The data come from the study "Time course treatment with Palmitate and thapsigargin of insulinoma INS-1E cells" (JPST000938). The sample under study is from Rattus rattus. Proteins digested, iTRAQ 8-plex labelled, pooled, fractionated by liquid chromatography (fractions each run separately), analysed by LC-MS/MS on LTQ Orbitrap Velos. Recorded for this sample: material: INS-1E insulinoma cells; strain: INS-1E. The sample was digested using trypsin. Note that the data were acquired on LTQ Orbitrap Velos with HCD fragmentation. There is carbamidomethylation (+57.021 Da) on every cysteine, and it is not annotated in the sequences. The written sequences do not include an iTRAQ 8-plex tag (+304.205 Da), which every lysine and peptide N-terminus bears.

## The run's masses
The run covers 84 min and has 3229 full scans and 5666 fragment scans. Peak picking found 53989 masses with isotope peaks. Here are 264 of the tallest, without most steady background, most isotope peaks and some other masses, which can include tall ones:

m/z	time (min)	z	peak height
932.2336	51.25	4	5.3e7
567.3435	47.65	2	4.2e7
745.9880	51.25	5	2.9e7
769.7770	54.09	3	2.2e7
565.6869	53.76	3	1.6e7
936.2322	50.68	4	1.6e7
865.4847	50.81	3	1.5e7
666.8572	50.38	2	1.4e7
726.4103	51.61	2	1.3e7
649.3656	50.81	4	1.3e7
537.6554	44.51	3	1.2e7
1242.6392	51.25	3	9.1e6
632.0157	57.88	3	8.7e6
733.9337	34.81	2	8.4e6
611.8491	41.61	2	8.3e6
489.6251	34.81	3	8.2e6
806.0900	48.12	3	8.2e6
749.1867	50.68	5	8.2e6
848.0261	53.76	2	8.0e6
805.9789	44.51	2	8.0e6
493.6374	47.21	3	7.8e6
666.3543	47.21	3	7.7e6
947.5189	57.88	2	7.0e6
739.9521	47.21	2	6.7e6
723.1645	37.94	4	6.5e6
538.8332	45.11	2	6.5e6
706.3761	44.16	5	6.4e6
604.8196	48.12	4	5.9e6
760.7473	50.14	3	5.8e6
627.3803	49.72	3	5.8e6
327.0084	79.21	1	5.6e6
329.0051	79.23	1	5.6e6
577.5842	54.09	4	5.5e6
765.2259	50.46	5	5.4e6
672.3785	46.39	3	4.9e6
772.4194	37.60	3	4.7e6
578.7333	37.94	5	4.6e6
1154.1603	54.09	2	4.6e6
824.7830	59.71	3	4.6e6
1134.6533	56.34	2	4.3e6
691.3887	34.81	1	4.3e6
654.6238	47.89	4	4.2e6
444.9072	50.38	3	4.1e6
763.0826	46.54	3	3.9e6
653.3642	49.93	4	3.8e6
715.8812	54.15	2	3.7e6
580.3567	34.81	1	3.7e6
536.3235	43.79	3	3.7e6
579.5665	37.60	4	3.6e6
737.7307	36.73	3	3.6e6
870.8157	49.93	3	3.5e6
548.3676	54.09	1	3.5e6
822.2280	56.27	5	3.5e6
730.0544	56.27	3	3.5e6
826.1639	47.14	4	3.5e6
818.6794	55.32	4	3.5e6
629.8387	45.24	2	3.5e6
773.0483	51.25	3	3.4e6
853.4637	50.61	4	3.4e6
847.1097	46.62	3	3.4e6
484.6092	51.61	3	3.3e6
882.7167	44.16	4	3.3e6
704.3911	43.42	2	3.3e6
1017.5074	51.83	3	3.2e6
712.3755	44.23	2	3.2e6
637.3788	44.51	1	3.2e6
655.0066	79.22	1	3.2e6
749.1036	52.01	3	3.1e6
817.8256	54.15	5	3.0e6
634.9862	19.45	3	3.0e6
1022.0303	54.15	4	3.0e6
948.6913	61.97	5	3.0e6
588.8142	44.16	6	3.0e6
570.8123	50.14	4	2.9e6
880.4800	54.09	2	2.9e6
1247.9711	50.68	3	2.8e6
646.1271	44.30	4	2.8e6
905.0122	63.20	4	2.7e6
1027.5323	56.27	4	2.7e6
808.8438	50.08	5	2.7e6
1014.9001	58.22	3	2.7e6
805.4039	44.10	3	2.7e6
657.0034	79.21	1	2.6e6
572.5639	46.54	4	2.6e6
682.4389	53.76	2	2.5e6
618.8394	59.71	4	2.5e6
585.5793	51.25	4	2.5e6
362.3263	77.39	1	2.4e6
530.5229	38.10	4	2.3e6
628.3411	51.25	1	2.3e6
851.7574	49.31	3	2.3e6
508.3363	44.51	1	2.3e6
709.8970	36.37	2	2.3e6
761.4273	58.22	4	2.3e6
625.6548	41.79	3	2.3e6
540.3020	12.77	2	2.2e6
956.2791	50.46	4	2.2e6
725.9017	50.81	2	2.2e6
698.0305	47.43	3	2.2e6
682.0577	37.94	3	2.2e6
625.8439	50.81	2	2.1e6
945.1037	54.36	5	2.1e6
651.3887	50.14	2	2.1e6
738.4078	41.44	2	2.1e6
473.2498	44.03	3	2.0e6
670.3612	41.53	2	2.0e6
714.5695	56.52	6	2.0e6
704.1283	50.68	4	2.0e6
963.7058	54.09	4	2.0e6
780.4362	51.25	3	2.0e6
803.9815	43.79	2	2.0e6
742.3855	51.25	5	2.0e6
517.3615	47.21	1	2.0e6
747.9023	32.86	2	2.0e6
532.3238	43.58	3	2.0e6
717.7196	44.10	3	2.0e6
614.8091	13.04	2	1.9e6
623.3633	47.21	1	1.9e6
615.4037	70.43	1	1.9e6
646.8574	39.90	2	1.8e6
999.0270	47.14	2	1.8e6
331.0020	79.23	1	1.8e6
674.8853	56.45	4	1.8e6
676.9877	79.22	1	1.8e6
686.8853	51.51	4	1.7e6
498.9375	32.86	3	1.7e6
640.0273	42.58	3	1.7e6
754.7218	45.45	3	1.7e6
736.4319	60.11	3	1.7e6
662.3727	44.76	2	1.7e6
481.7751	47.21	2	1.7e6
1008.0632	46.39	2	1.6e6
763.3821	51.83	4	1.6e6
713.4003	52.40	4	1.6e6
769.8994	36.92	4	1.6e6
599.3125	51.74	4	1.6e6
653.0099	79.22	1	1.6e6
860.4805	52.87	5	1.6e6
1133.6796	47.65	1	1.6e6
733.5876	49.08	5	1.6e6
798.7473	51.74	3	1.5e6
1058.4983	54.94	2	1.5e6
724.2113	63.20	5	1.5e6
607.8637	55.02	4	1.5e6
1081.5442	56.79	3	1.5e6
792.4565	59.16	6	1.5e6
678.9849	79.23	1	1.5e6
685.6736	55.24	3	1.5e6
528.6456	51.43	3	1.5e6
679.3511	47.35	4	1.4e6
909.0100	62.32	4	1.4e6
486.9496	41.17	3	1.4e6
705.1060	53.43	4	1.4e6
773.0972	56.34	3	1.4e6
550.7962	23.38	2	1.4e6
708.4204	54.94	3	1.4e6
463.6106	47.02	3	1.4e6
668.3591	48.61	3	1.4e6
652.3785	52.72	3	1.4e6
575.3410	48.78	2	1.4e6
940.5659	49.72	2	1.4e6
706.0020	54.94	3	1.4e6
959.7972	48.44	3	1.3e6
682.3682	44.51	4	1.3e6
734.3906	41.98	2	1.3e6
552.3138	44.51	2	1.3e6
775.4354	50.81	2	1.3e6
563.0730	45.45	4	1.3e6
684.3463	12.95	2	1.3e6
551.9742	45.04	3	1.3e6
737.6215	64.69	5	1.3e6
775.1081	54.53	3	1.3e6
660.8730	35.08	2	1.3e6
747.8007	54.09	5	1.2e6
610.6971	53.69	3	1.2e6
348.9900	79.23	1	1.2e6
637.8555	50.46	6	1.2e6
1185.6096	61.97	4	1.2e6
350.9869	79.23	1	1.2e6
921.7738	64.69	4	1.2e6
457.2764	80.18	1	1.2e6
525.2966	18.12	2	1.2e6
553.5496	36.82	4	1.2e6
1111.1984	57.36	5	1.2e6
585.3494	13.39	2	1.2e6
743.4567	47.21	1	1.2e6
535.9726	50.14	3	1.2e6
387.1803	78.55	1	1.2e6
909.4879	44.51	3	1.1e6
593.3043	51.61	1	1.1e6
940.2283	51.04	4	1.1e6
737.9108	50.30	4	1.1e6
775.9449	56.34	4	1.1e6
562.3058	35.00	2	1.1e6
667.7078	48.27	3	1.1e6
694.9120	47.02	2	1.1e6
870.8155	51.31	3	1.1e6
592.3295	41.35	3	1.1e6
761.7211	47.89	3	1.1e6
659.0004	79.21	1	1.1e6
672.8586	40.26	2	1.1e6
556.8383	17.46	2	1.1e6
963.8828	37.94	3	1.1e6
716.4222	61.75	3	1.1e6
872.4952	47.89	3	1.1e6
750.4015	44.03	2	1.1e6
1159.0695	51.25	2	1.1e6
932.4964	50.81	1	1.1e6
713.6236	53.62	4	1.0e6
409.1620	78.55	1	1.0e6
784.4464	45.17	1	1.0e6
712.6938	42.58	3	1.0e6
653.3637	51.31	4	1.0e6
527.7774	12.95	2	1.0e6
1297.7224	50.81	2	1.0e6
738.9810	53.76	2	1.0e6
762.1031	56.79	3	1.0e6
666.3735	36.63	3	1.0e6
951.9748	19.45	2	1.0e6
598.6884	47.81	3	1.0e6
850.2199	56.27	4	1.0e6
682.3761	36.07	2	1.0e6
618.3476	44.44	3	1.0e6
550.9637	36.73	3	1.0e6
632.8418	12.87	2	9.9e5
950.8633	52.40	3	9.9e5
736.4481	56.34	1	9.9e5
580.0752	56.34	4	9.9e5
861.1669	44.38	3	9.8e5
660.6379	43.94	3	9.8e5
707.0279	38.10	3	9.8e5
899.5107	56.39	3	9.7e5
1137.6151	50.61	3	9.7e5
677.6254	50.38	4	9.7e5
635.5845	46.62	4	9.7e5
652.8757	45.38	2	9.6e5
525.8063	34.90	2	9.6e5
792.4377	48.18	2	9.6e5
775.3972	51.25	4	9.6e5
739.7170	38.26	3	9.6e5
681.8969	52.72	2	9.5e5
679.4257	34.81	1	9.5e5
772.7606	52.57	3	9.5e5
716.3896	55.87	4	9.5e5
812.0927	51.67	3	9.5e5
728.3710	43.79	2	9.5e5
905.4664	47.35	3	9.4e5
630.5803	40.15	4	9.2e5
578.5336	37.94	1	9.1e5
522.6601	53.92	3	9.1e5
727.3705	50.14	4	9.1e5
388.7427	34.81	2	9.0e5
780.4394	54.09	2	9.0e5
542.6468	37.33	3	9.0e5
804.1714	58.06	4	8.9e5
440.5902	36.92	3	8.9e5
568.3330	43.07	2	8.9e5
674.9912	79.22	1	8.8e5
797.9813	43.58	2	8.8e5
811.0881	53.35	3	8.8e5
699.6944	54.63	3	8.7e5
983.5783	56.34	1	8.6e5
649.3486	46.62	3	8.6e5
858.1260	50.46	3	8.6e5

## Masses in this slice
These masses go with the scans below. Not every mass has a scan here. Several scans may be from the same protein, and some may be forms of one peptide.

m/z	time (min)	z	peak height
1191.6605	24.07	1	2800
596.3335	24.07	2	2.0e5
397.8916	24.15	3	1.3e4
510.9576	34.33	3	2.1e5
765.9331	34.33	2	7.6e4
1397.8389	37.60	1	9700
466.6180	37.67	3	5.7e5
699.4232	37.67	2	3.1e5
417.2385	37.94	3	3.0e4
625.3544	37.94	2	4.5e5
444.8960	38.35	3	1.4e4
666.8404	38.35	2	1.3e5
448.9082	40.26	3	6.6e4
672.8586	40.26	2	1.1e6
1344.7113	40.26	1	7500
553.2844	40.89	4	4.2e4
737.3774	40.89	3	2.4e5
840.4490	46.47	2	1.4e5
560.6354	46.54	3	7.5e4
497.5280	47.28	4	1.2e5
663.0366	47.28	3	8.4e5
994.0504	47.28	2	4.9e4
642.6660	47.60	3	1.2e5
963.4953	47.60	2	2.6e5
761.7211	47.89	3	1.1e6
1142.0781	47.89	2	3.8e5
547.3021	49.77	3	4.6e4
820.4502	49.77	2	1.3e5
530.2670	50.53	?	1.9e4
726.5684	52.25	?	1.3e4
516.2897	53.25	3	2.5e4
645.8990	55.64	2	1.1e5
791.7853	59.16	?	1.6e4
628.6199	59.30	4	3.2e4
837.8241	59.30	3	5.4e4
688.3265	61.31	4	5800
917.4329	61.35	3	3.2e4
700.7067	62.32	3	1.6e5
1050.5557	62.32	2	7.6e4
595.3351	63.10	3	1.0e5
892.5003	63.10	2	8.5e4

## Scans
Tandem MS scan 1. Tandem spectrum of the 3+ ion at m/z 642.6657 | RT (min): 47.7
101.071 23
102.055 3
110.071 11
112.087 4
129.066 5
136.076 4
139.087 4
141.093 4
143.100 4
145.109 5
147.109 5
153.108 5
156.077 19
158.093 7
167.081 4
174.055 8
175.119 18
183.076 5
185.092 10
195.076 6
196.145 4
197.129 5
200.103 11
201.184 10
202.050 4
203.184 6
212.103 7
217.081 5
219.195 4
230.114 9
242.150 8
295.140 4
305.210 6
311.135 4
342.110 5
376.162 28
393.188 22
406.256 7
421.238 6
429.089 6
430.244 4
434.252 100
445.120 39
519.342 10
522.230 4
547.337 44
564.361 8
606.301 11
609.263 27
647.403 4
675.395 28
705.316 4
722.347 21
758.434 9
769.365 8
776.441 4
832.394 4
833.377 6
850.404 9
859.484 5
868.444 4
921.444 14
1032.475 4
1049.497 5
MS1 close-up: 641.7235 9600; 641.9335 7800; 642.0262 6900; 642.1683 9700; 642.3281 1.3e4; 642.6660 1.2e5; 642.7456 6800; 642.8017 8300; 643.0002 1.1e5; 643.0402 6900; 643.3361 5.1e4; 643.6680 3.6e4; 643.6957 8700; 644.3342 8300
Peptide: ELQTTQAQLSEW[+31.9898]R (confidence 0.90)
Peak annotations: 101.071 Imm-Q | 102.055 Imm-E | 112.087 Imm-R-NH3 | 158.093 y1-NH3 | 175.119 y1 | 200.103 int(QA) | 212.103 int(QT-H2O) | 217.081 int(SE) | 230.114 int(QT) | 242.150 int(LQ) | 305.210 intact tag | 376.162 y2-NH3 | 393.188 y2 | 406.256 a1 | 434.252 b1 | 519.342 a2 | 522.230 y3 | 547.337 b2 | 609.263 y4 | 647.403 a3 | 675.395 b3 | 705.316 y5-NH3 | 722.347 y5 | 758.434 b4-H2O | 776.441 b4 | 832.394 y6-H2O | 833.377 y6-NH3 | 850.404 y6 | 859.484 b5-H2O | 921.444 y7 | 1032.475 y8-NH3 | 1049.497 y8

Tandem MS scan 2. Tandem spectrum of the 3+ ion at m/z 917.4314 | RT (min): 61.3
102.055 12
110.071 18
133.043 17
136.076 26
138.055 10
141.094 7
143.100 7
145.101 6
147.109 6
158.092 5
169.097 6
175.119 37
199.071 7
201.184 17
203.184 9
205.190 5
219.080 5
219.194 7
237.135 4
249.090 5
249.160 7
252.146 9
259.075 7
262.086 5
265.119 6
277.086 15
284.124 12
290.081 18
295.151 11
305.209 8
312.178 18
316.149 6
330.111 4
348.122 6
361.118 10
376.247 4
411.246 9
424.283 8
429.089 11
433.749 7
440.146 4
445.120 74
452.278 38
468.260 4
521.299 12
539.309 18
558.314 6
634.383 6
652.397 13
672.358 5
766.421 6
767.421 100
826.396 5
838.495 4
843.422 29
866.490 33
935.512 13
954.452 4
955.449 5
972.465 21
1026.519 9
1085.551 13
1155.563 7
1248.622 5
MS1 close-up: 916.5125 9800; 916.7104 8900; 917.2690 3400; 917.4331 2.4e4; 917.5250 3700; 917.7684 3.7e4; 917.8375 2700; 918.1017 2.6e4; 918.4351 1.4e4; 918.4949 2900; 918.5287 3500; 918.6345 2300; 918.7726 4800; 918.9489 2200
Peptide: FSLDVCEAM[+15.9949]EYLEGNNFVHR (confidence 0.99)
Peak annotations: 102.055 Imm-E | 110.071 Imm-H | 133.043 Imm-C(cam) | 136.076 Imm-Y | 158.092 y1-NH3 | 175.119 y1 | 219.080 int(AM[+15.9949]) | 237.135 int(VH) | 249.090 int(M[+15.9949]E-CO) | 259.075 int(M[+15.9949]E-H2O) | 262.086 int(CE-CO) | 277.086 int(M[+15.9949]E) | 290.081 int(CE) | 295.151 y2-NH3 | 305.209 intact tag | 312.178 y2 | 316.149 int(SLD) | 330.111 int(EAM[+15.9949]-H2O) | 348.122 int(EAM[+15.9949]) | 361.118 int(CEA) | 411.246 y3 | 424.283 a1 | 440.146 int(M[+15.9949]EY) | 452.278 b1 | 521.299 b2-H2O | 539.309 b2 | 558.314 y4 | 634.383 b3-H2O | 652.397 b3 | 672.358 y5 | 767.421 b4 | 826.396 y7-NH3 | 838.495 a5 | 843.422 y7 | 866.490 b5 | 954.452 y8-H2O | 955.449 y8-H2O isotope | 972.465 y8 | 1026.519 b6 | 1085.551 y9 | 1155.563 b7 | 1248.622 y10

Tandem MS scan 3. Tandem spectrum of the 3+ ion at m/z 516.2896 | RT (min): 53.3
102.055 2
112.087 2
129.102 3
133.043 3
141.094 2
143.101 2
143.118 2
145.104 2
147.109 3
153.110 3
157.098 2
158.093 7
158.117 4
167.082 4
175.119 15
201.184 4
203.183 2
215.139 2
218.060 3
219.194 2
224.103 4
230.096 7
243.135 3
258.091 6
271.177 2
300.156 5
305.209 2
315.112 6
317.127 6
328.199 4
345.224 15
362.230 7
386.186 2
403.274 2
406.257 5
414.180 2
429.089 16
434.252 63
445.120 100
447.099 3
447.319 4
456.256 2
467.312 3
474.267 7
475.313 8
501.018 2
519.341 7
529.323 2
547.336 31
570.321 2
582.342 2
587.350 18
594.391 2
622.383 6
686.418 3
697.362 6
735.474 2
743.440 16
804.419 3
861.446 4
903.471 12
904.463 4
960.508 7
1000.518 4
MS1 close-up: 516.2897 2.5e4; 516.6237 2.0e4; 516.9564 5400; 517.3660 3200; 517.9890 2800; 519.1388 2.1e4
Peptide: ELPCGVLEGLR (confidence 0.99)
Peak annotations: 102.055 Imm-E | 112.087 Imm-R-NH3 | 129.102 int(GV-CO) | 133.043 Imm-C(cam) | 157.098 int(GV) | 158.093 y1-NH3 | 175.119 y1 | 215.139 int(LE-CO) | 218.060 int(CG) | 230.096 int(PC-CO) | 243.135 int(LE) | 258.091 int(PC) | 271.177 y2-NH3 | 300.156 int(LEG) | 305.209 intact tag | 315.112 int(PCG) | 317.127 int(CGV) | 328.199 y3-NH3 | 345.224 y3 | 406.257 a1 | 414.180 int(PCGV) | 434.252 b1 | 456.256 y4-H2O | 474.267 y4 | 519.341 a2 | 529.323 b2-H2O | 547.336 b2 | 570.321 y5-NH3 | 587.350 y5 | 686.418 y6 | 743.440 y7 | 804.419 b4 | 861.446 b5 | 903.471 y8 | 904.463 y8 isotope | 960.508 b6 | 1000.518 y9

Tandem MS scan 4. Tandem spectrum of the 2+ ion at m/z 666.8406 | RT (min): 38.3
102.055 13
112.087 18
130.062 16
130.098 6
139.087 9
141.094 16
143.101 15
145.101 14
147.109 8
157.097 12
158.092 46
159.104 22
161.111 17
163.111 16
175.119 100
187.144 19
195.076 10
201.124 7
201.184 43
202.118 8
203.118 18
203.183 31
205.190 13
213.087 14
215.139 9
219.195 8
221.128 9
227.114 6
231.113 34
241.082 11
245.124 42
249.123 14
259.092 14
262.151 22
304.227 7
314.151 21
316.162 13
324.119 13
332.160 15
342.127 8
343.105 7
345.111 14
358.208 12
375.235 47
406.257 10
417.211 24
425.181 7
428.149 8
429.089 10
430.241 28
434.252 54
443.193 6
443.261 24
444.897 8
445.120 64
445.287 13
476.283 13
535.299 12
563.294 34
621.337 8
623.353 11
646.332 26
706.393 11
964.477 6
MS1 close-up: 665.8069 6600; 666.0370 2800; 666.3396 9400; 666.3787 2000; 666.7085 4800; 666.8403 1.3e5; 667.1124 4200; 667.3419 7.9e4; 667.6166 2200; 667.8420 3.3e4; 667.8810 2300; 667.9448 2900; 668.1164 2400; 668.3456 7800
Peptide: EEM[+15.9949]FTLSR (confidence 0.99)
Peak annotations: 102.055 Imm-E | 112.087 Imm-R-NH3 | 158.092 y1-NH3 | 175.119 y1 | 245.124 y2-NH3 | 262.151 y2 | 358.208 y3-NH3 | 375.235 y3 | 406.257 a1 | 434.252 b1 | 476.283 y4 | 535.299 a2 | 563.294 b2 | 623.353 y5 | 646.332 b3-CH4SO | 706.393 y6-CH4SO

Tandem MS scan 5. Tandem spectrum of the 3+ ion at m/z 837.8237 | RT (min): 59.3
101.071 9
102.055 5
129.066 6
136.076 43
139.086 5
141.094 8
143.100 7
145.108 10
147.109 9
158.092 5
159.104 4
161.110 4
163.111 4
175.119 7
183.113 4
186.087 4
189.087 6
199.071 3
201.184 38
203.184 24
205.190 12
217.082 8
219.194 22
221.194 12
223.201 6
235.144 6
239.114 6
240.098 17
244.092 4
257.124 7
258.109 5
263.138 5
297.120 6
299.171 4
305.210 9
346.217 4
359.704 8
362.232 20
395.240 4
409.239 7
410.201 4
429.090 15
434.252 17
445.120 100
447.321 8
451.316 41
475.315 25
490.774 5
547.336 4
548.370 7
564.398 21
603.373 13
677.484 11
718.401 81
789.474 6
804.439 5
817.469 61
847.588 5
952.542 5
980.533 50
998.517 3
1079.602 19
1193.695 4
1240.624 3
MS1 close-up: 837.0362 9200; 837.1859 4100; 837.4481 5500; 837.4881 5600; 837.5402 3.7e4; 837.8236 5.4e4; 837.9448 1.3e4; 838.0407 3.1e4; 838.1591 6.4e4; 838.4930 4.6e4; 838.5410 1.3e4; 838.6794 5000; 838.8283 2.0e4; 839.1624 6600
Peptide: GIQDVYVLSEQQGLLLK (confidence 0.99)
Peak annotations: 101.071 Imm-Q | 102.055 Imm-E | 136.076 Imm-Y | 158.092 int(QG-CO) | 186.087 int(QG) | 189.087 int(SE-CO) | 199.071 int(SE-H2O) | 217.082 int(SE) | 235.144 int(VY-CO) | 240.098 int(EQ-H2O) | 244.092 int(QD) | 257.124 int(QQ) | 258.109 int(EQ) | 263.138 int(VY) | 299.171 int(QGL) | 305.210 intact tag | 362.232 b1 | 447.321 a2 | 451.316 y1 | 475.315 b2 | 564.398 y2 | 603.373 b3 | 677.484 y3 | 718.401 b4 | 789.474 a5 | 817.469 b5 | 847.588 y5 | 952.542 a6 | 980.533 b6 | 1079.602 b7

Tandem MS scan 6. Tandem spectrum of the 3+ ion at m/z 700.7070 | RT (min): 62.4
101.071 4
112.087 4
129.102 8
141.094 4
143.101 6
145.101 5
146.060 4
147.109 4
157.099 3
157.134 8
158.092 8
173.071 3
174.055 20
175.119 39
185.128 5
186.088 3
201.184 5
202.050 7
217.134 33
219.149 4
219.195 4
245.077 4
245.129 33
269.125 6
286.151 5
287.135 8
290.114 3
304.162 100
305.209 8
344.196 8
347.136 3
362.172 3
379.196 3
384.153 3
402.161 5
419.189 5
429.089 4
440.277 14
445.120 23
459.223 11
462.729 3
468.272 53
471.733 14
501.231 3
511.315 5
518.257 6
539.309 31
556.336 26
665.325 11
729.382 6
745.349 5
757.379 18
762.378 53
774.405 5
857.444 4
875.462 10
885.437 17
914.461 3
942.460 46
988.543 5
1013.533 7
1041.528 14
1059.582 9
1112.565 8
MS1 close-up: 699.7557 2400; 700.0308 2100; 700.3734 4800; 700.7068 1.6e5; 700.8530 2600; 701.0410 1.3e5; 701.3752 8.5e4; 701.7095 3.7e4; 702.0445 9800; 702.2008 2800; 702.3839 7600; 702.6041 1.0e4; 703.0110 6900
Peptide: YAW[+31.9898]QGVALLPFVDER (confidence 0.90)
Peak annotations: 101.071 Imm-Q | 112.087 Imm-R-NH3 | 129.102 int(GV-CO) | 157.099 int(GV) | 157.134 int(AL-CO) | 158.092 y1-NH3 | 175.119 y1 | 185.128 int(AL) | 186.088 int(QG) | 217.134 int(PF-CO) | 245.077 int(DE) | 245.129 int(PF) | 286.151 y2-H2O | 287.135 y2-NH3 | 290.114 int(AW[+31.9898]) | 304.162 y2 | 305.209 intact tag | 344.196 int(PFV) | 347.136 int(W[+31.9898]Q) | 362.172 int(FVD) | 402.161 y3-NH3 | 419.189 y3 | 440.277 a1 | 459.223 int(PFVD) | 468.272 b1 | 501.231 y4-NH3 | 511.315 a2 | 518.257 y4 | 539.309 b2 | 665.325 y5 | 729.382 a3 | 745.349 y6-NH3 | 757.379 b3 | 762.378 y6 | 857.444 y7-H2O | 875.462 y7 | 885.437 b4 | 914.461 a5 | 942.460 b5 | 988.543 y8 | 1013.533 a6 | 1041.528 b6 | 1059.582 y9 | 1112.565 b7

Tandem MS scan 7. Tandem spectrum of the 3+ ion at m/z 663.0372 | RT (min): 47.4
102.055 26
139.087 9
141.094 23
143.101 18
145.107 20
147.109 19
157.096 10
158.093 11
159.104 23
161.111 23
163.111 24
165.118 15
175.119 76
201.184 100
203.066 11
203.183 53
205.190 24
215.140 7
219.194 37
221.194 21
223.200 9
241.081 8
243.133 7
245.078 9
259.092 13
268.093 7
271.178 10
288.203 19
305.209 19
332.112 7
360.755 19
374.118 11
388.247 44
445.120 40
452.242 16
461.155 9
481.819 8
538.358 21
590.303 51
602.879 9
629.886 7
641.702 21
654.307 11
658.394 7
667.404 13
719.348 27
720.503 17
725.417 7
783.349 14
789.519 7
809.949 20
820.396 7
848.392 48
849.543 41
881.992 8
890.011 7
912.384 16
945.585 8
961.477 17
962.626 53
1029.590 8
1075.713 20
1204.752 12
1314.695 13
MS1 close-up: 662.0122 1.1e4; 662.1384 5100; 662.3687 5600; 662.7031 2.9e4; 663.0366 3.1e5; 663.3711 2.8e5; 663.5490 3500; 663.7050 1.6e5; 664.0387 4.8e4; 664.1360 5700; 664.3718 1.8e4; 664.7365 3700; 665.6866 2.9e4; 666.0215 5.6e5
Peptide: M[+15.9949]SDEEILEKLR (confidence 0.99)
Peak annotations: 102.055 Imm-E | 158.093 y1-NH3 | 175.119 y1 | 271.178 y2-NH3 | 288.203 y2 | 305.209 intact tag | 332.112 int(SDE) | 360.755 y3++ | 374.118 int(DEE) | 452.242 b1 | 461.155 int(SDEE) | 481.819 y5++ | 538.358 y6++ | 590.303 b3-CH4SO | 602.879 y7++ | 641.702 p-CH4SO+++ | 654.307 b3 | 658.394 y8-H2O++ | 667.404 y8++ | 719.348 b4-CH4SO | 720.503 y3 | 783.349 b4 | 848.392 b5-CH4SO | 849.543 y4 | 912.384 b5 | 961.477 b6-CH4SO | 962.626 y5 | 1075.713 y6 | 1204.752 y7

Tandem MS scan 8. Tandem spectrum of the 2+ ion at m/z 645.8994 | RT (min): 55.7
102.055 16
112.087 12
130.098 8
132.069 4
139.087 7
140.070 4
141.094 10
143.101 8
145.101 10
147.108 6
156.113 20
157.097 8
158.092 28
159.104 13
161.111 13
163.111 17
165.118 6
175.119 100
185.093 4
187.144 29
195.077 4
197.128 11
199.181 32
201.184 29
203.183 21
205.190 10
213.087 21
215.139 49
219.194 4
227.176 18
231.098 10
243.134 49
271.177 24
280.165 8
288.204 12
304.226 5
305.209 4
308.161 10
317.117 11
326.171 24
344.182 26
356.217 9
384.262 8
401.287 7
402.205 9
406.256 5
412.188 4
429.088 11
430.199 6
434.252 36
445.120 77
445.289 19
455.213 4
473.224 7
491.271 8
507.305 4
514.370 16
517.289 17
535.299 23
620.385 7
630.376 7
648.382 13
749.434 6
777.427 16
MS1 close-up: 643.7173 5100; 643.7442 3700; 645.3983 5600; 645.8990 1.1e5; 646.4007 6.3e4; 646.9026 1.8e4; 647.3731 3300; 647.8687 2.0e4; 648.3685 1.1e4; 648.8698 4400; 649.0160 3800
Peptide: ETLEILLR (confidence 0.95)
Peak annotations: 102.055 Imm-E | 112.087 Imm-R-NH3 | 158.092 y1-NH3 | 175.119 y1 | 271.177 y2-NH3 | 288.204 y2 | 305.209 intact tag | 326.171 int(TLE-H2O) | 344.182 int(TLE) | 356.217 int(LEI) | 384.262 y3-NH3 | 401.287 y3 | 406.256 a1 | 434.252 b1 | 507.305 a2 | 514.370 y4 | 517.289 b2-H2O | 535.299 b2 | 620.385 a3 | 630.376 b3-H2O | 648.382 b3 | 749.434 a4 | 777.427 b4

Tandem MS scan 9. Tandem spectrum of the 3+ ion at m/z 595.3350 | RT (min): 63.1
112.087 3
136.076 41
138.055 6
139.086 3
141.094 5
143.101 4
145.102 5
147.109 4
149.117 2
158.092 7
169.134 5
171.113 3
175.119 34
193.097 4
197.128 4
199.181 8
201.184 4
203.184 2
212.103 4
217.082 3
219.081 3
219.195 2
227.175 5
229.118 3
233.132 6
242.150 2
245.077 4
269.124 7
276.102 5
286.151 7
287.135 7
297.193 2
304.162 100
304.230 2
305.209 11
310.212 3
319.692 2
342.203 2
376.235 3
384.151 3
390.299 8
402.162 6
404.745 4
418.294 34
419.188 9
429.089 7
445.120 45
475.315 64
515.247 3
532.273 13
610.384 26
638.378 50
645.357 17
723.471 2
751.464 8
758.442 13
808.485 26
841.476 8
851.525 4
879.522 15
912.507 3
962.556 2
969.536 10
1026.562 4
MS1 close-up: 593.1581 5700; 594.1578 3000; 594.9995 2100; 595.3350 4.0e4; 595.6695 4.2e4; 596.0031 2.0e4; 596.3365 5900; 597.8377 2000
Peptide: IGYLGAM[+15.9949]LLLDER (confidence 0.99)
Peak annotations: 112.087 Imm-R-NH3 | 136.076 Imm-Y | 158.092 y1-NH3 | 171.113 int(LG) | 175.119 y1 | 199.181 int(LL-CO) | 217.082 int(DE-CO) | 219.081 int(AM[+15.9949]) | 227.175 int(LL) | 229.118 int(LD) | 242.150 int(LGA) | 245.077 int(DE) | 276.102 int(GAM[+15.9949]) | 286.151 y2-H2O | 287.135 y2-NH3 | 304.162 y2 | 305.209 intact tag | 342.203 int(LLD) | 390.299 a1 | 402.162 y3-NH3 | 418.294 b1 | 419.188 y3 | 475.315 b2 | 515.247 y4-NH3 | 532.273 y4 | 610.384 a3 | 638.378 b3 | 645.357 y5 | 723.471 a4 | 751.464 b4 | 758.442 y6 | 808.485 b5 | 841.476 y7-CH4SO | 851.525 a6 | 879.522 b6 | 912.507 y8-CH4SO | 962.556 b7-CH4SO | 969.536 y9-CH4SO | 1026.562 b7

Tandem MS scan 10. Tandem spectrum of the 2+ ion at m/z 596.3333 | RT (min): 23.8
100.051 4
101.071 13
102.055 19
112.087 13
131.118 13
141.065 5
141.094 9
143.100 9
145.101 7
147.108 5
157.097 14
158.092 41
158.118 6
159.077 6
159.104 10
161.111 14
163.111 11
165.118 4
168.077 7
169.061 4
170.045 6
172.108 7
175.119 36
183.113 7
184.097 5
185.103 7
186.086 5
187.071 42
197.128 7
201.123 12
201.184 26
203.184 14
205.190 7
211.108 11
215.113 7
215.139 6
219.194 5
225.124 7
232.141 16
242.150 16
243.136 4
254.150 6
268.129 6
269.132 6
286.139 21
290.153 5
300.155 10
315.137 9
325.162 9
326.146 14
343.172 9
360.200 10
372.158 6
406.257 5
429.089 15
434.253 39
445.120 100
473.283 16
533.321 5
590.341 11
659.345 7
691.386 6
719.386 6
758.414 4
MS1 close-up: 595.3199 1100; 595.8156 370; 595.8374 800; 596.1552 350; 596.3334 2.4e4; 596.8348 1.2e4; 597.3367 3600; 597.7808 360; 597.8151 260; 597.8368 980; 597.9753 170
Peptide: EVGELQGR (confidence 0.99)
Peak annotations: 101.071 Imm-Q | 102.055 Imm-E | 112.087 Imm-R-NH3 | 158.092 y1-NH3 | 175.119 y1 | 215.113 y2-NH3 | 232.141 y2 | 268.129 int(VGE-H2O) | 286.139 int(VGE) | 300.155 int(GEL) | 343.172 y3-NH3 | 360.200 y3 | 406.257 a1 | 434.253 b1 | 473.283 y4 | 533.321 b2 | 590.341 b3 | 659.345 y6 | 691.386 a4 | 719.386 b4 | 758.414 y7

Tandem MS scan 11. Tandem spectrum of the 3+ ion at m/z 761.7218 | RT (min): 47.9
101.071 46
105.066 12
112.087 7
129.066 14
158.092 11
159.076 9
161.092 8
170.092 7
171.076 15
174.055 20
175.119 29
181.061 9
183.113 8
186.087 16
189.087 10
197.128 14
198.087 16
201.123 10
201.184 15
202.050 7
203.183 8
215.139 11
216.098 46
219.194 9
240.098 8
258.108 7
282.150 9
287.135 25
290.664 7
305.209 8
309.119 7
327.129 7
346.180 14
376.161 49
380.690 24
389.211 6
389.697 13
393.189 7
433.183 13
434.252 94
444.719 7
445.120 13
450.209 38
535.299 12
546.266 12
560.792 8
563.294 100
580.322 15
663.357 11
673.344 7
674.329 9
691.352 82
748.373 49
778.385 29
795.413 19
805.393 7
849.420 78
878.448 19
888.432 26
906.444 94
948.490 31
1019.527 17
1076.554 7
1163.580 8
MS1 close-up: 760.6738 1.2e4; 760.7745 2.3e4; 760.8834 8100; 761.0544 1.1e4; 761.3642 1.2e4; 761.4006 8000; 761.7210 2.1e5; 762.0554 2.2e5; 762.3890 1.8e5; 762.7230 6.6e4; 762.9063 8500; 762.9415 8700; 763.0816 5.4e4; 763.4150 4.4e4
Peptide: EEQSQITSQVTGQIGW[+31.9898]R (confidence 0.90)
Peak annotations: 101.071 Imm-Q | 112.087 Imm-R-NH3 | 158.092 y1-NH3 | 159.076 int(TG) | 161.092 int(TS-CO) | 171.076 int(TS-H2O) | 175.119 y1 | 183.113 int(VT-H2O) | 186.087 int(GQ) | 189.087 int(TS) | 197.128 int(IT-H2O) | 198.087 int(QS-H2O) | 201.123 int(VT) | 215.139 int(IT) | 216.098 int(QS) | 240.098 int(EQ-H2O) | 258.108 int(EQ) | 282.150 y4++ | 287.135 int(TGQ) | 305.209 intact tag | 346.180 y5++ | 376.161 y2-NH3 | 393.189 y2 | 433.183 y3-NH3 | 434.252 b1 | 450.209 y3 | 535.299 a2 | 546.266 y4-NH3 | 563.294 b2 | 663.357 a3 | 673.344 b3-H2O | 674.329 b3-NH3 | 691.352 b3 | 748.373 y6 | 778.385 b4 | 849.420 y7 | 878.448 a5 | 888.432 b5-H2O | 906.444 b5 | 948.490 y8 | 1019.527 b6 | 1076.554 y9 | 1163.580 y10

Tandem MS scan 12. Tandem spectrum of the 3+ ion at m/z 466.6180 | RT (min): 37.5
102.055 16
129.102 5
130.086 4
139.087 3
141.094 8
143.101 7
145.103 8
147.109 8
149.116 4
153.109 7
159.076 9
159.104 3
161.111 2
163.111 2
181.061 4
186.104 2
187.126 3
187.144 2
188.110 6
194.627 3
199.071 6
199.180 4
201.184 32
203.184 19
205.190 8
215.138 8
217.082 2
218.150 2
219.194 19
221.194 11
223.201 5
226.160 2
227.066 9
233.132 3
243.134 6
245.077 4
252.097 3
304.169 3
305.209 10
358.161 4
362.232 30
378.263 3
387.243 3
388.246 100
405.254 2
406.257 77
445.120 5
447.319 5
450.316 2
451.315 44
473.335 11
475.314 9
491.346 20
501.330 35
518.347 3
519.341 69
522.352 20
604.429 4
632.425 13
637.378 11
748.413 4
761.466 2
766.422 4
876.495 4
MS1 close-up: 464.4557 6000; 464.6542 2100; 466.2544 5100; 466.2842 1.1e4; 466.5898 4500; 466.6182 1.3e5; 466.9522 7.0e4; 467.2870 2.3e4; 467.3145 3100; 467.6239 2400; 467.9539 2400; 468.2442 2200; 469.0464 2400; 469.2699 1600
Peptide: TIIEDAK (confidence 0.99)
Peak annotations: 102.055 Imm-E | 215.138 int(IE-CO) | 217.082 int(ED-CO) | 226.160 y1++ | 227.066 int(ED-H2O) | 243.134 int(IE) | 245.077 int(ED) | 305.209 intact tag | 358.161 int(IED) | 378.263 a1 | 406.257 b1 | 451.315 y1 | 491.346 a2 | 501.330 b2-H2O | 519.341 b2 | 522.352 y2 | 604.429 a3 | 632.425 b3 | 637.378 y3 | 748.413 y4-H2O | 761.466 b4 | 766.422 y4 | 876.495 b5

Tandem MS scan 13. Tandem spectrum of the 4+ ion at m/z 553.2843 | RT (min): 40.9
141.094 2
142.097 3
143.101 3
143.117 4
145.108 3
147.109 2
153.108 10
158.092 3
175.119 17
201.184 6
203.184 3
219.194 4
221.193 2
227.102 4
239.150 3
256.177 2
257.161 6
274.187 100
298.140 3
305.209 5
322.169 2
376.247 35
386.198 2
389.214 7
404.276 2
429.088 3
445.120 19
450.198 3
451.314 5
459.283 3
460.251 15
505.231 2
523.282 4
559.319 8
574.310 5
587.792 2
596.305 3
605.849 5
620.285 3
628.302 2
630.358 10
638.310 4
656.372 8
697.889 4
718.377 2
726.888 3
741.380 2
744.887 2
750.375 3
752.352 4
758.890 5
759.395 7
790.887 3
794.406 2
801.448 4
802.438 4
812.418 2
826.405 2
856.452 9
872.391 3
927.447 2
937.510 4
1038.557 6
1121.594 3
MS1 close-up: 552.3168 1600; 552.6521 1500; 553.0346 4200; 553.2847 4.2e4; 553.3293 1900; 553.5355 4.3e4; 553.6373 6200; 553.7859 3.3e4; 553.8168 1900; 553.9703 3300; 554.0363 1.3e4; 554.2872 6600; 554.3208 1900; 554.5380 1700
Peptide: AM[+15.9949]DNM[+15.9949]TVRVPEAVADVR (confidence 0.99)
Peak annotations: 158.092 y1-NH3 | 175.119 y1 | 227.102 int(PE) | 256.177 y2-H2O | 257.161 y2-NH3 | 274.187 y2 | 298.140 int(PEA) | 305.209 intact tag | 376.247 b1 | 389.214 y3 | 459.283 b2-CH4SO | 460.251 y4 | 523.282 b2 | 559.319 y5 | 574.310 b3-CH4SO | 605.849 y11++ | 628.302 b8++ | 630.358 y6 | 638.310 b3 | 656.372 y12++ | 741.380 y7-H2O | 752.352 b4 | 759.395 y7 | 790.887 b11++ | 826.405 b12++ | 856.452 y8 | 937.510 y9-H2O

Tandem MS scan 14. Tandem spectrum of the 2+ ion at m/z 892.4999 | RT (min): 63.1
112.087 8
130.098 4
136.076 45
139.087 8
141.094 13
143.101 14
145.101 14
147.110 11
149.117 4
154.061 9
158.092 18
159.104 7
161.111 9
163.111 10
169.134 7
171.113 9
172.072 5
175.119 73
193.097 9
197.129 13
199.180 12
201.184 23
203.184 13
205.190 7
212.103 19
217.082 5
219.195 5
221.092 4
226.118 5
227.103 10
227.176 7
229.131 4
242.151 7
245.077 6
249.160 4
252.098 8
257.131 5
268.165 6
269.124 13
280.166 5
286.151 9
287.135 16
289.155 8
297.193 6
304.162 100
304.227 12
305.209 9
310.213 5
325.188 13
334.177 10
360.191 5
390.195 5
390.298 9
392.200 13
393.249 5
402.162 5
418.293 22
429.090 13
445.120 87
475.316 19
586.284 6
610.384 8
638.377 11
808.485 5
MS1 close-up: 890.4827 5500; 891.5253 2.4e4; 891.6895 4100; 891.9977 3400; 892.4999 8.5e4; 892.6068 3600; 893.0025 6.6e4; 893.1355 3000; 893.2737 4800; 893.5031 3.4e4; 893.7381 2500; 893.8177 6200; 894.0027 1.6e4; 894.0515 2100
The same neutral mass as scan 9, at another charge and at about the same time. The peaks in common include that scan's b1, b2, b3, b5, y1 and y2.
Peptide: IGYLGAM[+15.9949]LLLDER (confidence 0.99)
Peak annotations: 112.087 Imm-R-NH3 | 136.076 Imm-Y | 158.092 y1-NH3 | 175.119 y1 | 242.151 int(LGA) | 286.151 y2-H2O | 287.135 y2-NH3 | 304.162 y2 | 305.209 intact tag | 334.177 int(GYL) | 390.298 a1 | 402.162 y3-NH3 | 418.293 b1 | 475.316 b2 | 610.384 a3 | 638.377 b3 | 808.485 b5

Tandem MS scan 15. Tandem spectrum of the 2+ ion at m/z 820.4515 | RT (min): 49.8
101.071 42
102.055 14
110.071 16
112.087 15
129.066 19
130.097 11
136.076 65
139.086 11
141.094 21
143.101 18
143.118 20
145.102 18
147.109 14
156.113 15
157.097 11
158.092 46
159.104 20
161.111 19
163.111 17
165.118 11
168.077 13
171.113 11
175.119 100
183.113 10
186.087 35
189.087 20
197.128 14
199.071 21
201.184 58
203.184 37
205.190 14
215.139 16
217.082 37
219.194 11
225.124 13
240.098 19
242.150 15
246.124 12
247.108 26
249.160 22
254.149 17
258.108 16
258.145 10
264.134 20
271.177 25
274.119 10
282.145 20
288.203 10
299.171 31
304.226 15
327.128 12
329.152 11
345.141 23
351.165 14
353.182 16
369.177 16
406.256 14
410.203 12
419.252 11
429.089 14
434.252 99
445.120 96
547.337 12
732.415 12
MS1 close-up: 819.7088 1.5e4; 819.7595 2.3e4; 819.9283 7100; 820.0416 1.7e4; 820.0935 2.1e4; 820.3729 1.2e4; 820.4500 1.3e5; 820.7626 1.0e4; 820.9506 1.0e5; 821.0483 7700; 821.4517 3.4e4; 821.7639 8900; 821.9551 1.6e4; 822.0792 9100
Peptide: EIQGISEQYLR (confidence 0.99)
Peak annotations: 101.071 Imm-Q | 102.055 Imm-E | 112.087 Imm-R-NH3 | 136.076 Imm-Y | 158.092 y1-NH3 | 175.119 y1 | 258.145 int(GIS) | 271.177 y2-NH3 | 288.203 y2 | 299.171 int(IQG) | 327.128 int(SEQ-H2O) | 345.141 int(SEQ) | 406.256 a1 | 434.252 b1 | 547.337 b2 | 732.415 b4

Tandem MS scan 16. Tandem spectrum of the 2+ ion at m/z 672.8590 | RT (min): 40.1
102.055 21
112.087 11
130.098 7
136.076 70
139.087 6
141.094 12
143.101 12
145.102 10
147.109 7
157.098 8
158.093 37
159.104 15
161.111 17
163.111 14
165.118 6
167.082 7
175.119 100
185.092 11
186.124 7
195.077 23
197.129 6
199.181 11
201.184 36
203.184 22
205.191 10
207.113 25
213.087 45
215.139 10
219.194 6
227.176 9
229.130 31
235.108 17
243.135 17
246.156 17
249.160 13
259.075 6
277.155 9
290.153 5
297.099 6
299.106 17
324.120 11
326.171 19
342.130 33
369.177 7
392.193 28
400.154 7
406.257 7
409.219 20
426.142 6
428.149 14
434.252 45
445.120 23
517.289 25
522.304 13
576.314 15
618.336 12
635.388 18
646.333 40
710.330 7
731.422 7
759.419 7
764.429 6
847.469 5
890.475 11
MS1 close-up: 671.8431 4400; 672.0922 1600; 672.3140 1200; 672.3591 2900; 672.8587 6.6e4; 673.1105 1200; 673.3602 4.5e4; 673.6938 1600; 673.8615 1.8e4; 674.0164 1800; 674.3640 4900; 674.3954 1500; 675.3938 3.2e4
Peptide: EM[+15.9949]ELIYAR (confidence 0.99)
Peak annotations: 102.055 Imm-E | 112.087 Imm-R-NH3 | 136.076 Imm-Y | 158.093 y1-NH3 | 175.119 y1 | 229.130 y2-NH3 | 246.156 y2 | 392.193 y3-NH3 | 406.257 a1 | 409.219 y3 | 434.252 b1 | 517.289 b2-CH4SO | 522.304 y4 | 635.388 y5 | 646.333 b3-CH4SO | 710.330 b3 | 759.419 b4-CH4SO | 764.429 y6 | 847.469 y7-CH4SO

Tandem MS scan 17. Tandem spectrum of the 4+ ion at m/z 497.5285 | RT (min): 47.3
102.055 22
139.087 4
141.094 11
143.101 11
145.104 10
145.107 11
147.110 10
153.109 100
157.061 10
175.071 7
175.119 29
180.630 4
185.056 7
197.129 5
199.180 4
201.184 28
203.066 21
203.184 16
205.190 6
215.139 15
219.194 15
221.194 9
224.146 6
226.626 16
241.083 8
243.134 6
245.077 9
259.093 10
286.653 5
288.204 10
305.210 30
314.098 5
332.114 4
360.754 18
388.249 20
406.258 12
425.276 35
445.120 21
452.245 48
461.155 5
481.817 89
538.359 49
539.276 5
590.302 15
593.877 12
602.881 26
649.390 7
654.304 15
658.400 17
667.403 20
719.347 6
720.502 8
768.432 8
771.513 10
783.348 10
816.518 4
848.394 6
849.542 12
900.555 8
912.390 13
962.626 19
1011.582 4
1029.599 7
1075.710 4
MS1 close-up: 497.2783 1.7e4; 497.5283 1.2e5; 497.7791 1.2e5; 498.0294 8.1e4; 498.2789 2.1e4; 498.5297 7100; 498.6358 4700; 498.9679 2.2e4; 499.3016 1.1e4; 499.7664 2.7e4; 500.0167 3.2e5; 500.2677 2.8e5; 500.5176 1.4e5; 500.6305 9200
Same neutral mass as scan 7, in a different charge state and at about the same time. Shared peaks include that scan's y3++, y4, y5, y5++, y6, y6++, y7++ and y8++.
Peptide: M[+15.9949]SDEEILEKLR (confidence 0.99)
Peak annotations: 102.055 Imm-E | 175.071 int(SD-CO) | 175.119 y1 | 185.056 int(SD-H2O) | 203.066 int(SD) | 215.139 int(EI-CO) | 241.083 int(EE-H2O) | 243.134 int(EI) | 245.077 int(DE) | 259.093 int(EE) | 288.204 y2 | 305.210 intact tag | 314.098 int(SDE-H2O) | 332.114 int(SDE) | 360.754 y3++ | 425.276 y4++ | 452.245 b1 | 461.155 int(SDEE) | 481.817 y5++ | 538.359 y6++ | 539.276 b2 | 590.302 b3-CH4SO | 593.877 y7-H2O++ | 602.881 y7++ | 654.304 b3 | 658.400 y8-H2O++ | 667.403 y8++ | 719.347 b4-CH4SO | 720.502 y3 | 768.432 y10++ | 783.348 b4 | 848.394 b5-CH4SO | 849.542 y4 | 912.390 b5 | 962.626 y5 | 1075.710 y6

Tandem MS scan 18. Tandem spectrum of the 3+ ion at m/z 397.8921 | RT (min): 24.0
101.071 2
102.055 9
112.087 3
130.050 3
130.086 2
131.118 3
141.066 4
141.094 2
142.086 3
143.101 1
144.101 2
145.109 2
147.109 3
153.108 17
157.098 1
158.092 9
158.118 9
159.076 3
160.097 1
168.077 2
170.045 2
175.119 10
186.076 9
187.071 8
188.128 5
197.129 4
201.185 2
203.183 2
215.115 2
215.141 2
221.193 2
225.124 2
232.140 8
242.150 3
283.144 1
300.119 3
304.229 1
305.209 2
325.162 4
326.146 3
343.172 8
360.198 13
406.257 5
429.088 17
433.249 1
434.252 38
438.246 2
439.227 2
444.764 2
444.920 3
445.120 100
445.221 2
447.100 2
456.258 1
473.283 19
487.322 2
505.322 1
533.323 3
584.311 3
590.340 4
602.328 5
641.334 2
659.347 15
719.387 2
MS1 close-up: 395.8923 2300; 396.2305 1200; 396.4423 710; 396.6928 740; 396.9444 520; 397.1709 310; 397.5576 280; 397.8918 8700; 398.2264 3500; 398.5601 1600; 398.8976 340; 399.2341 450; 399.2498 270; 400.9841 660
The same neutral mass as scan 10, at another charge and at about the same time. Shared peaks include scan 10's b2, b3, b4, y1, y2, y3, y4 and y6.
Peptide: EVGELQGR (confidence 0.99)
Peak annotations: 101.071 Imm-Q | 102.055 Imm-E | 112.087 Imm-R-NH3 | 158.092 y1-NH3 | 175.119 y1 | 215.115 y2-NH3 | 232.140 y2 | 305.209 intact tag | 343.172 y3-NH3 | 360.198 y3 | 406.257 a1 | 434.252 b1 | 456.258 y4-NH3 | 473.283 y4 | 533.323 b2 | 584.311 y5-H2O | 590.340 b3 | 602.328 y5 | 641.334 y6-H2O | 659.347 y6 | 719.387 b4

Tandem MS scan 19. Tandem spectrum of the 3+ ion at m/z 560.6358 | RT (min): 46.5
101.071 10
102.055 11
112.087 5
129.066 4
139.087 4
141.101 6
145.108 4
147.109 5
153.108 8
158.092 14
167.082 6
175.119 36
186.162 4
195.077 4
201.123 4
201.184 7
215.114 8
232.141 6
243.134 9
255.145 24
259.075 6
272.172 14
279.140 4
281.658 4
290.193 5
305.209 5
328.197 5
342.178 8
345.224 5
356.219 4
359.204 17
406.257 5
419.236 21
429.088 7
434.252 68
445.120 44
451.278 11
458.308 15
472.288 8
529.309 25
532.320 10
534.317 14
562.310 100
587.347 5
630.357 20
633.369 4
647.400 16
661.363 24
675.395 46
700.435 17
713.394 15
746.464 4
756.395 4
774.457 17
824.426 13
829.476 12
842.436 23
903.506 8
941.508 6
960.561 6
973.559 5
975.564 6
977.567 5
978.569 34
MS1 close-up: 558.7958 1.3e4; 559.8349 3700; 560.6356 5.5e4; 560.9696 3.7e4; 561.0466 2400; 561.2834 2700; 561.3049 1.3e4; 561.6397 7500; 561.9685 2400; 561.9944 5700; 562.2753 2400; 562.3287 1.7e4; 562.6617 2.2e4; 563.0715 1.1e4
Peptide: EQLVEM[+15.9949]TGLSPR (confidence 0.99)
Peak annotations: 101.071 Imm-Q | 102.055 Imm-E | 112.087 Imm-R-NH3 | 158.092 y1-NH3 | 175.119 y1 | 201.123 int(LS) | 255.145 y2-NH3 | 272.172 y2 | 305.209 intact tag | 342.178 y3-NH3 | 359.204 y3 | 406.257 a1 | 434.252 b1 | 472.288 y4 | 529.309 y5 | 534.317 a2 | 562.310 b2 | 630.357 y6 | 647.400 a3 | 675.395 b3 | 713.394 y7-CH4SO | 746.464 a4 | 774.457 b4 | 842.436 y8-CH4SO | 903.506 b5 | 941.508 y9-CH4SO

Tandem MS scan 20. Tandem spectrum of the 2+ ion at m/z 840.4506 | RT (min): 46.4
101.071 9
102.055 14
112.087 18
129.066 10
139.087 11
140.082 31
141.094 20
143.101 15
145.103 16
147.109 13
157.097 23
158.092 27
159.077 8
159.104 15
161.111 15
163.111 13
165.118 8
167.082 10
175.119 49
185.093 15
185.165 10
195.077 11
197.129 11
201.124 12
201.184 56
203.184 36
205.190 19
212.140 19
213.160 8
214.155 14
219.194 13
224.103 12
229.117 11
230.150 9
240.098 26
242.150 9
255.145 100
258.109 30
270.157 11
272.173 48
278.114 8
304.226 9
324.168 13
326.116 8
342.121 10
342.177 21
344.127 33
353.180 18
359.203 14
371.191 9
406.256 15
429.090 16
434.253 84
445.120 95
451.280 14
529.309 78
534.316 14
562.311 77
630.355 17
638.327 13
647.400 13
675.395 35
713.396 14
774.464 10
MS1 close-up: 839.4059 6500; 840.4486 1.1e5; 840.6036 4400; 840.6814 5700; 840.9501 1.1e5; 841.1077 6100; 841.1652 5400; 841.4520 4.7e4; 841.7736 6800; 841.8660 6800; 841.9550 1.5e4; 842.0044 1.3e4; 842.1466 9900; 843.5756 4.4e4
The same neutral mass as scan 19, in a different charge state and at about the same time. Shared peaks include that scan's b2, b3, b4, y1, y2, y3, y5 and y6.
Peptide: EQLVEM[+15.9949]TGLSPR (confidence 0.99)
Peak annotations: 101.071 Imm-Q | 102.055 Imm-E | 112.087 Imm-R-NH3 | 157.097 int(SP-CO) | 158.092 y1-NH3 | 159.077 int(TG) | 167.082 int(SP-H2O) | 175.119 y1 | 185.093 int(SP) | 185.165 int(LV-CO) | 201.124 int(LS) | 213.160 int(LV) | 214.155 int(QL-CO) | 229.117 int(VE) | 242.150 int(QL) | 255.145 y2-NH3 | 272.173 y2 | 342.177 y3-NH3 | 359.203 y3 | 406.256 a1 | 434.253 b1 | 529.309 y5 | 534.316 a2 | 562.311 b2 | 630.355 y6 | 647.400 a3 | 675.395 b3 | 713.396 y7-CH4SO | 774.464 b4

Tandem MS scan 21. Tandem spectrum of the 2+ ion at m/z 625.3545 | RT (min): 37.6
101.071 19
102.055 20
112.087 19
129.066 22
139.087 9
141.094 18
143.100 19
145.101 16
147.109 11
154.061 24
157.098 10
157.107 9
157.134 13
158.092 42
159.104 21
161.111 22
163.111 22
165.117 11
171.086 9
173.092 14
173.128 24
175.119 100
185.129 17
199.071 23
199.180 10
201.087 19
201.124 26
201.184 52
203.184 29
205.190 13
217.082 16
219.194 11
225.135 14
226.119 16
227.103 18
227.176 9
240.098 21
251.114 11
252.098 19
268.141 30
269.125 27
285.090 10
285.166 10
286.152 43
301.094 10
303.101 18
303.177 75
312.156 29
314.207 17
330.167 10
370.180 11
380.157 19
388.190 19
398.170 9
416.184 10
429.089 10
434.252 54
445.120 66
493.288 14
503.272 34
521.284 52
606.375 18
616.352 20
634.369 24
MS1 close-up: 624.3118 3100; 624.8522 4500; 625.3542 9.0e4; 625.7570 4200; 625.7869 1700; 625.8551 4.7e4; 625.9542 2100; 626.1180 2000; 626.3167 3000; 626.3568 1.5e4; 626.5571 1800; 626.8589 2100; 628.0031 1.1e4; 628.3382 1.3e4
Peptide: ESLLAEQR (confidence 0.99)
Peak annotations: 101.071 Imm-Q | 102.055 Imm-E | 112.087 Imm-R-NH3 | 157.107 y1-H2O | 158.092 y1-NH3 | 175.119 y1 | 285.166 y2-H2O | 286.152 y2-NH3 | 303.177 y2 | 314.207 int(SLL) | 434.252 b1 | 493.288 a2 | 503.272 y4 | 521.284 b2 | 606.375 a3 | 616.352 y5 | 634.369 b3

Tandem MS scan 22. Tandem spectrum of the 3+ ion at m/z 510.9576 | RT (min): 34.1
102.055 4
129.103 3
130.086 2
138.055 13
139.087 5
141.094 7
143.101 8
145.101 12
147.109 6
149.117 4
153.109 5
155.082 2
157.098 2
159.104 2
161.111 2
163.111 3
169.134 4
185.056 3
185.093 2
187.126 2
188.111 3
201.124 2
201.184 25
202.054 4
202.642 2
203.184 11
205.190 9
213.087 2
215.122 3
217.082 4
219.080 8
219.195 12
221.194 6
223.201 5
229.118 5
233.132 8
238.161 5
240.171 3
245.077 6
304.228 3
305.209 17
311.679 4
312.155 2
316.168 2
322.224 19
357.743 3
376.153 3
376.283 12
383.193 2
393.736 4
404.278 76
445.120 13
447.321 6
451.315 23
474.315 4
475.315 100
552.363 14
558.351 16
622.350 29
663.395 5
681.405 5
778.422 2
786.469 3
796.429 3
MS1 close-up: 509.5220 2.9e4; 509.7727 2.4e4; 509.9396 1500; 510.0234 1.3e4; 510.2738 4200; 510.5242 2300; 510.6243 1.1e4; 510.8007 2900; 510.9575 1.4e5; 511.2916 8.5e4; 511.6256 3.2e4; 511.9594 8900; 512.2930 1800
Peptide: VAM[+15.9949]IDETK (confidence 0.99)
Peak annotations: 102.055 Imm-E | 201.124 int(ID-CO) | 217.082 int(DE-CO) | 219.080 int(AM[+15.9949]) | 229.118 int(ID) | 245.077 int(DE) | 305.209 intact tag | 376.153 int(M[+15.9949]ID) | 376.283 a1 | 404.278 b1 | 447.321 a2 | 451.315 y1 | 475.315 b2 | 552.363 y2 | 558.351 b3-CH4SO | 622.350 b3 | 663.395 y3-H2O | 681.405 y3 | 778.422 y4-H2O | 786.469 b5-CH4SO | 796.429 y4

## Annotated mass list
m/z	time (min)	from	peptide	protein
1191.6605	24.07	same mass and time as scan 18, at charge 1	EVGELQGR	Myh14
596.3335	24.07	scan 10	EVGELQGR	Myh14
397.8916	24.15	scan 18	EVGELQGR	Myh14
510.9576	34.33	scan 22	VAM[+15.9949]IDETK	Immt
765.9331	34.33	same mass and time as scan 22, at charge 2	VAM[+15.9949]IDETK	Immt
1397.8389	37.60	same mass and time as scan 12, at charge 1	TIIEDAK	Immt
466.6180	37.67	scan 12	TIIEDAK	Immt
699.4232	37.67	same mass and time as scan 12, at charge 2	TIIEDAK	Immt
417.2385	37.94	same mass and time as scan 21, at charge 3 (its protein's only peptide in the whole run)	ESLLAEQR	Tpr (rests on one peptide)
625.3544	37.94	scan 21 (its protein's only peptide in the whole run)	ESLLAEQR	Tpr (rests on one peptide)
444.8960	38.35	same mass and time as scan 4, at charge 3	EEM[+15.9949]FTLSR	Myh14
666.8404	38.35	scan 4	EEM[+15.9949]FTLSR	Myh14
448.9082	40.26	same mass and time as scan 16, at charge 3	EM[+15.9949]ELIYAR	Mvp
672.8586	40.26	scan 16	EM[+15.9949]ELIYAR	Mvp
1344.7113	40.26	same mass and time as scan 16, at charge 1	EM[+15.9949]ELIYAR	Mvp
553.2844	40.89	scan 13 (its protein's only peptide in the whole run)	AM[+15.9949]DNM[+15.9949]TVRVPEAVADVR	Fdx1 (rests on one peptide)
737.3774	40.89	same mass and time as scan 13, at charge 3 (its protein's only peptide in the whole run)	AM[+15.9949]DNM[+15.9949]TVRVPEAVADVR	Fdx1 (rests on one peptide)
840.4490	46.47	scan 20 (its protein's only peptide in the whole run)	EQLVEM[+15.9949]TGLSPR	Isl1 (or a close relative) (rests on one peptide)
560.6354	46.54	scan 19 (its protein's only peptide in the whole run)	EQLVEM[+15.9949]TGLSPR	Isl1 (or a close relative) (rests on one peptide)
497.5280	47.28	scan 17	M[+15.9949]SDEEILEKLR	Pak1
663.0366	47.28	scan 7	M[+15.9949]SDEEILEKLR	Pak1
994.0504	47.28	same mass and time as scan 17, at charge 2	M[+15.9949]SDEEILEKLR	Pak1
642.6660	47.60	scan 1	ELQTTQAQLSEW[+31.9898]R	Myh14
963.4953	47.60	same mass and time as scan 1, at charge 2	ELQTTQAQLSEW[+31.9898]R	Myh14
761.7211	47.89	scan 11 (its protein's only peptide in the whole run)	EEQSQITSQVTGQIGW[+31.9898]R	Ap2m1 (rests on one peptide)
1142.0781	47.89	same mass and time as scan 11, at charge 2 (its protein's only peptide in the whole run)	EEQSQITSQVTGQIGW[+31.9898]R	Ap2m1 (rests on one peptide)
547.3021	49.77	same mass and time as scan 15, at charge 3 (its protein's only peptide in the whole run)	EIQGISEQYLR	Xrn1 (rests on one peptide)
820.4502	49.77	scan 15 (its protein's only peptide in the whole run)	EIQGISEQYLR	Xrn1 (rests on one peptide)
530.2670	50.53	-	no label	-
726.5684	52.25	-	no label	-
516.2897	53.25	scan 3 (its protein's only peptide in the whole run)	ELPCGVLEGLR	Sapcd2 (rests on one peptide)
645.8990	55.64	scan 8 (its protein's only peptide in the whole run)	ETLEILLR	Asnsd1 (rests on one peptide)
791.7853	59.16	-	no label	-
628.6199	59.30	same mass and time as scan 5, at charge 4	GIQDVYVLSEQQGLLLK	Mvp
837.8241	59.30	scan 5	GIQDVYVLSEQQGLLLK	Mvp
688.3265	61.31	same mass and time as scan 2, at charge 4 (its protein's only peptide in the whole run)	FSLDVCEAM[+15.9949]EYLEGNNFVHR	Csk (rests on one peptide)
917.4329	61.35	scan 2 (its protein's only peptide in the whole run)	FSLDVCEAM[+15.9949]EYLEGNNFVHR	Csk (rests on one peptide)
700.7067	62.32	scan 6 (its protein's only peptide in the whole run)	YAW[+31.9898]QGVALLPFVDER	Xrn2 (rests on one peptide)
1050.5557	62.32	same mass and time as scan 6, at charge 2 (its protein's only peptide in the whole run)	YAW[+31.9898]QGVALLPFVDER	Xrn2 (rests on one peptide)
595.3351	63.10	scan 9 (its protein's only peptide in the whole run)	IGYLGAM[+15.9949]LLLDER	Ap1g1 (rests on one peptide)
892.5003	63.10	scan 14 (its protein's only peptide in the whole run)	IGYLGAM[+15.9949]LLLDER	Ap1g1 (rests on one peptide)

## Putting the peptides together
- Scans 1, 4, 10 and 18: 3 peptides of Myosin heavy chain 14 (Myh14, A0A8I6A9A3, Rattus norvegicus). These scans cover residues 936-943, 1427-1439 and 1731-1738 of its 2041 residues.
- Scans 5 and 16: 2 peptides of Major vault protein (Mvp, Q62667, Rattus norvegicus). These scans cover residues 319-335 and 767-774 of its 861 residues.
- Scans 12 and 22: 2 peptides of MICOS complex subunit Mic60 (Immt, Q3KR86, Rattus norvegicus). These scans cover residues 259-265 and 597-604 of its 609 residues.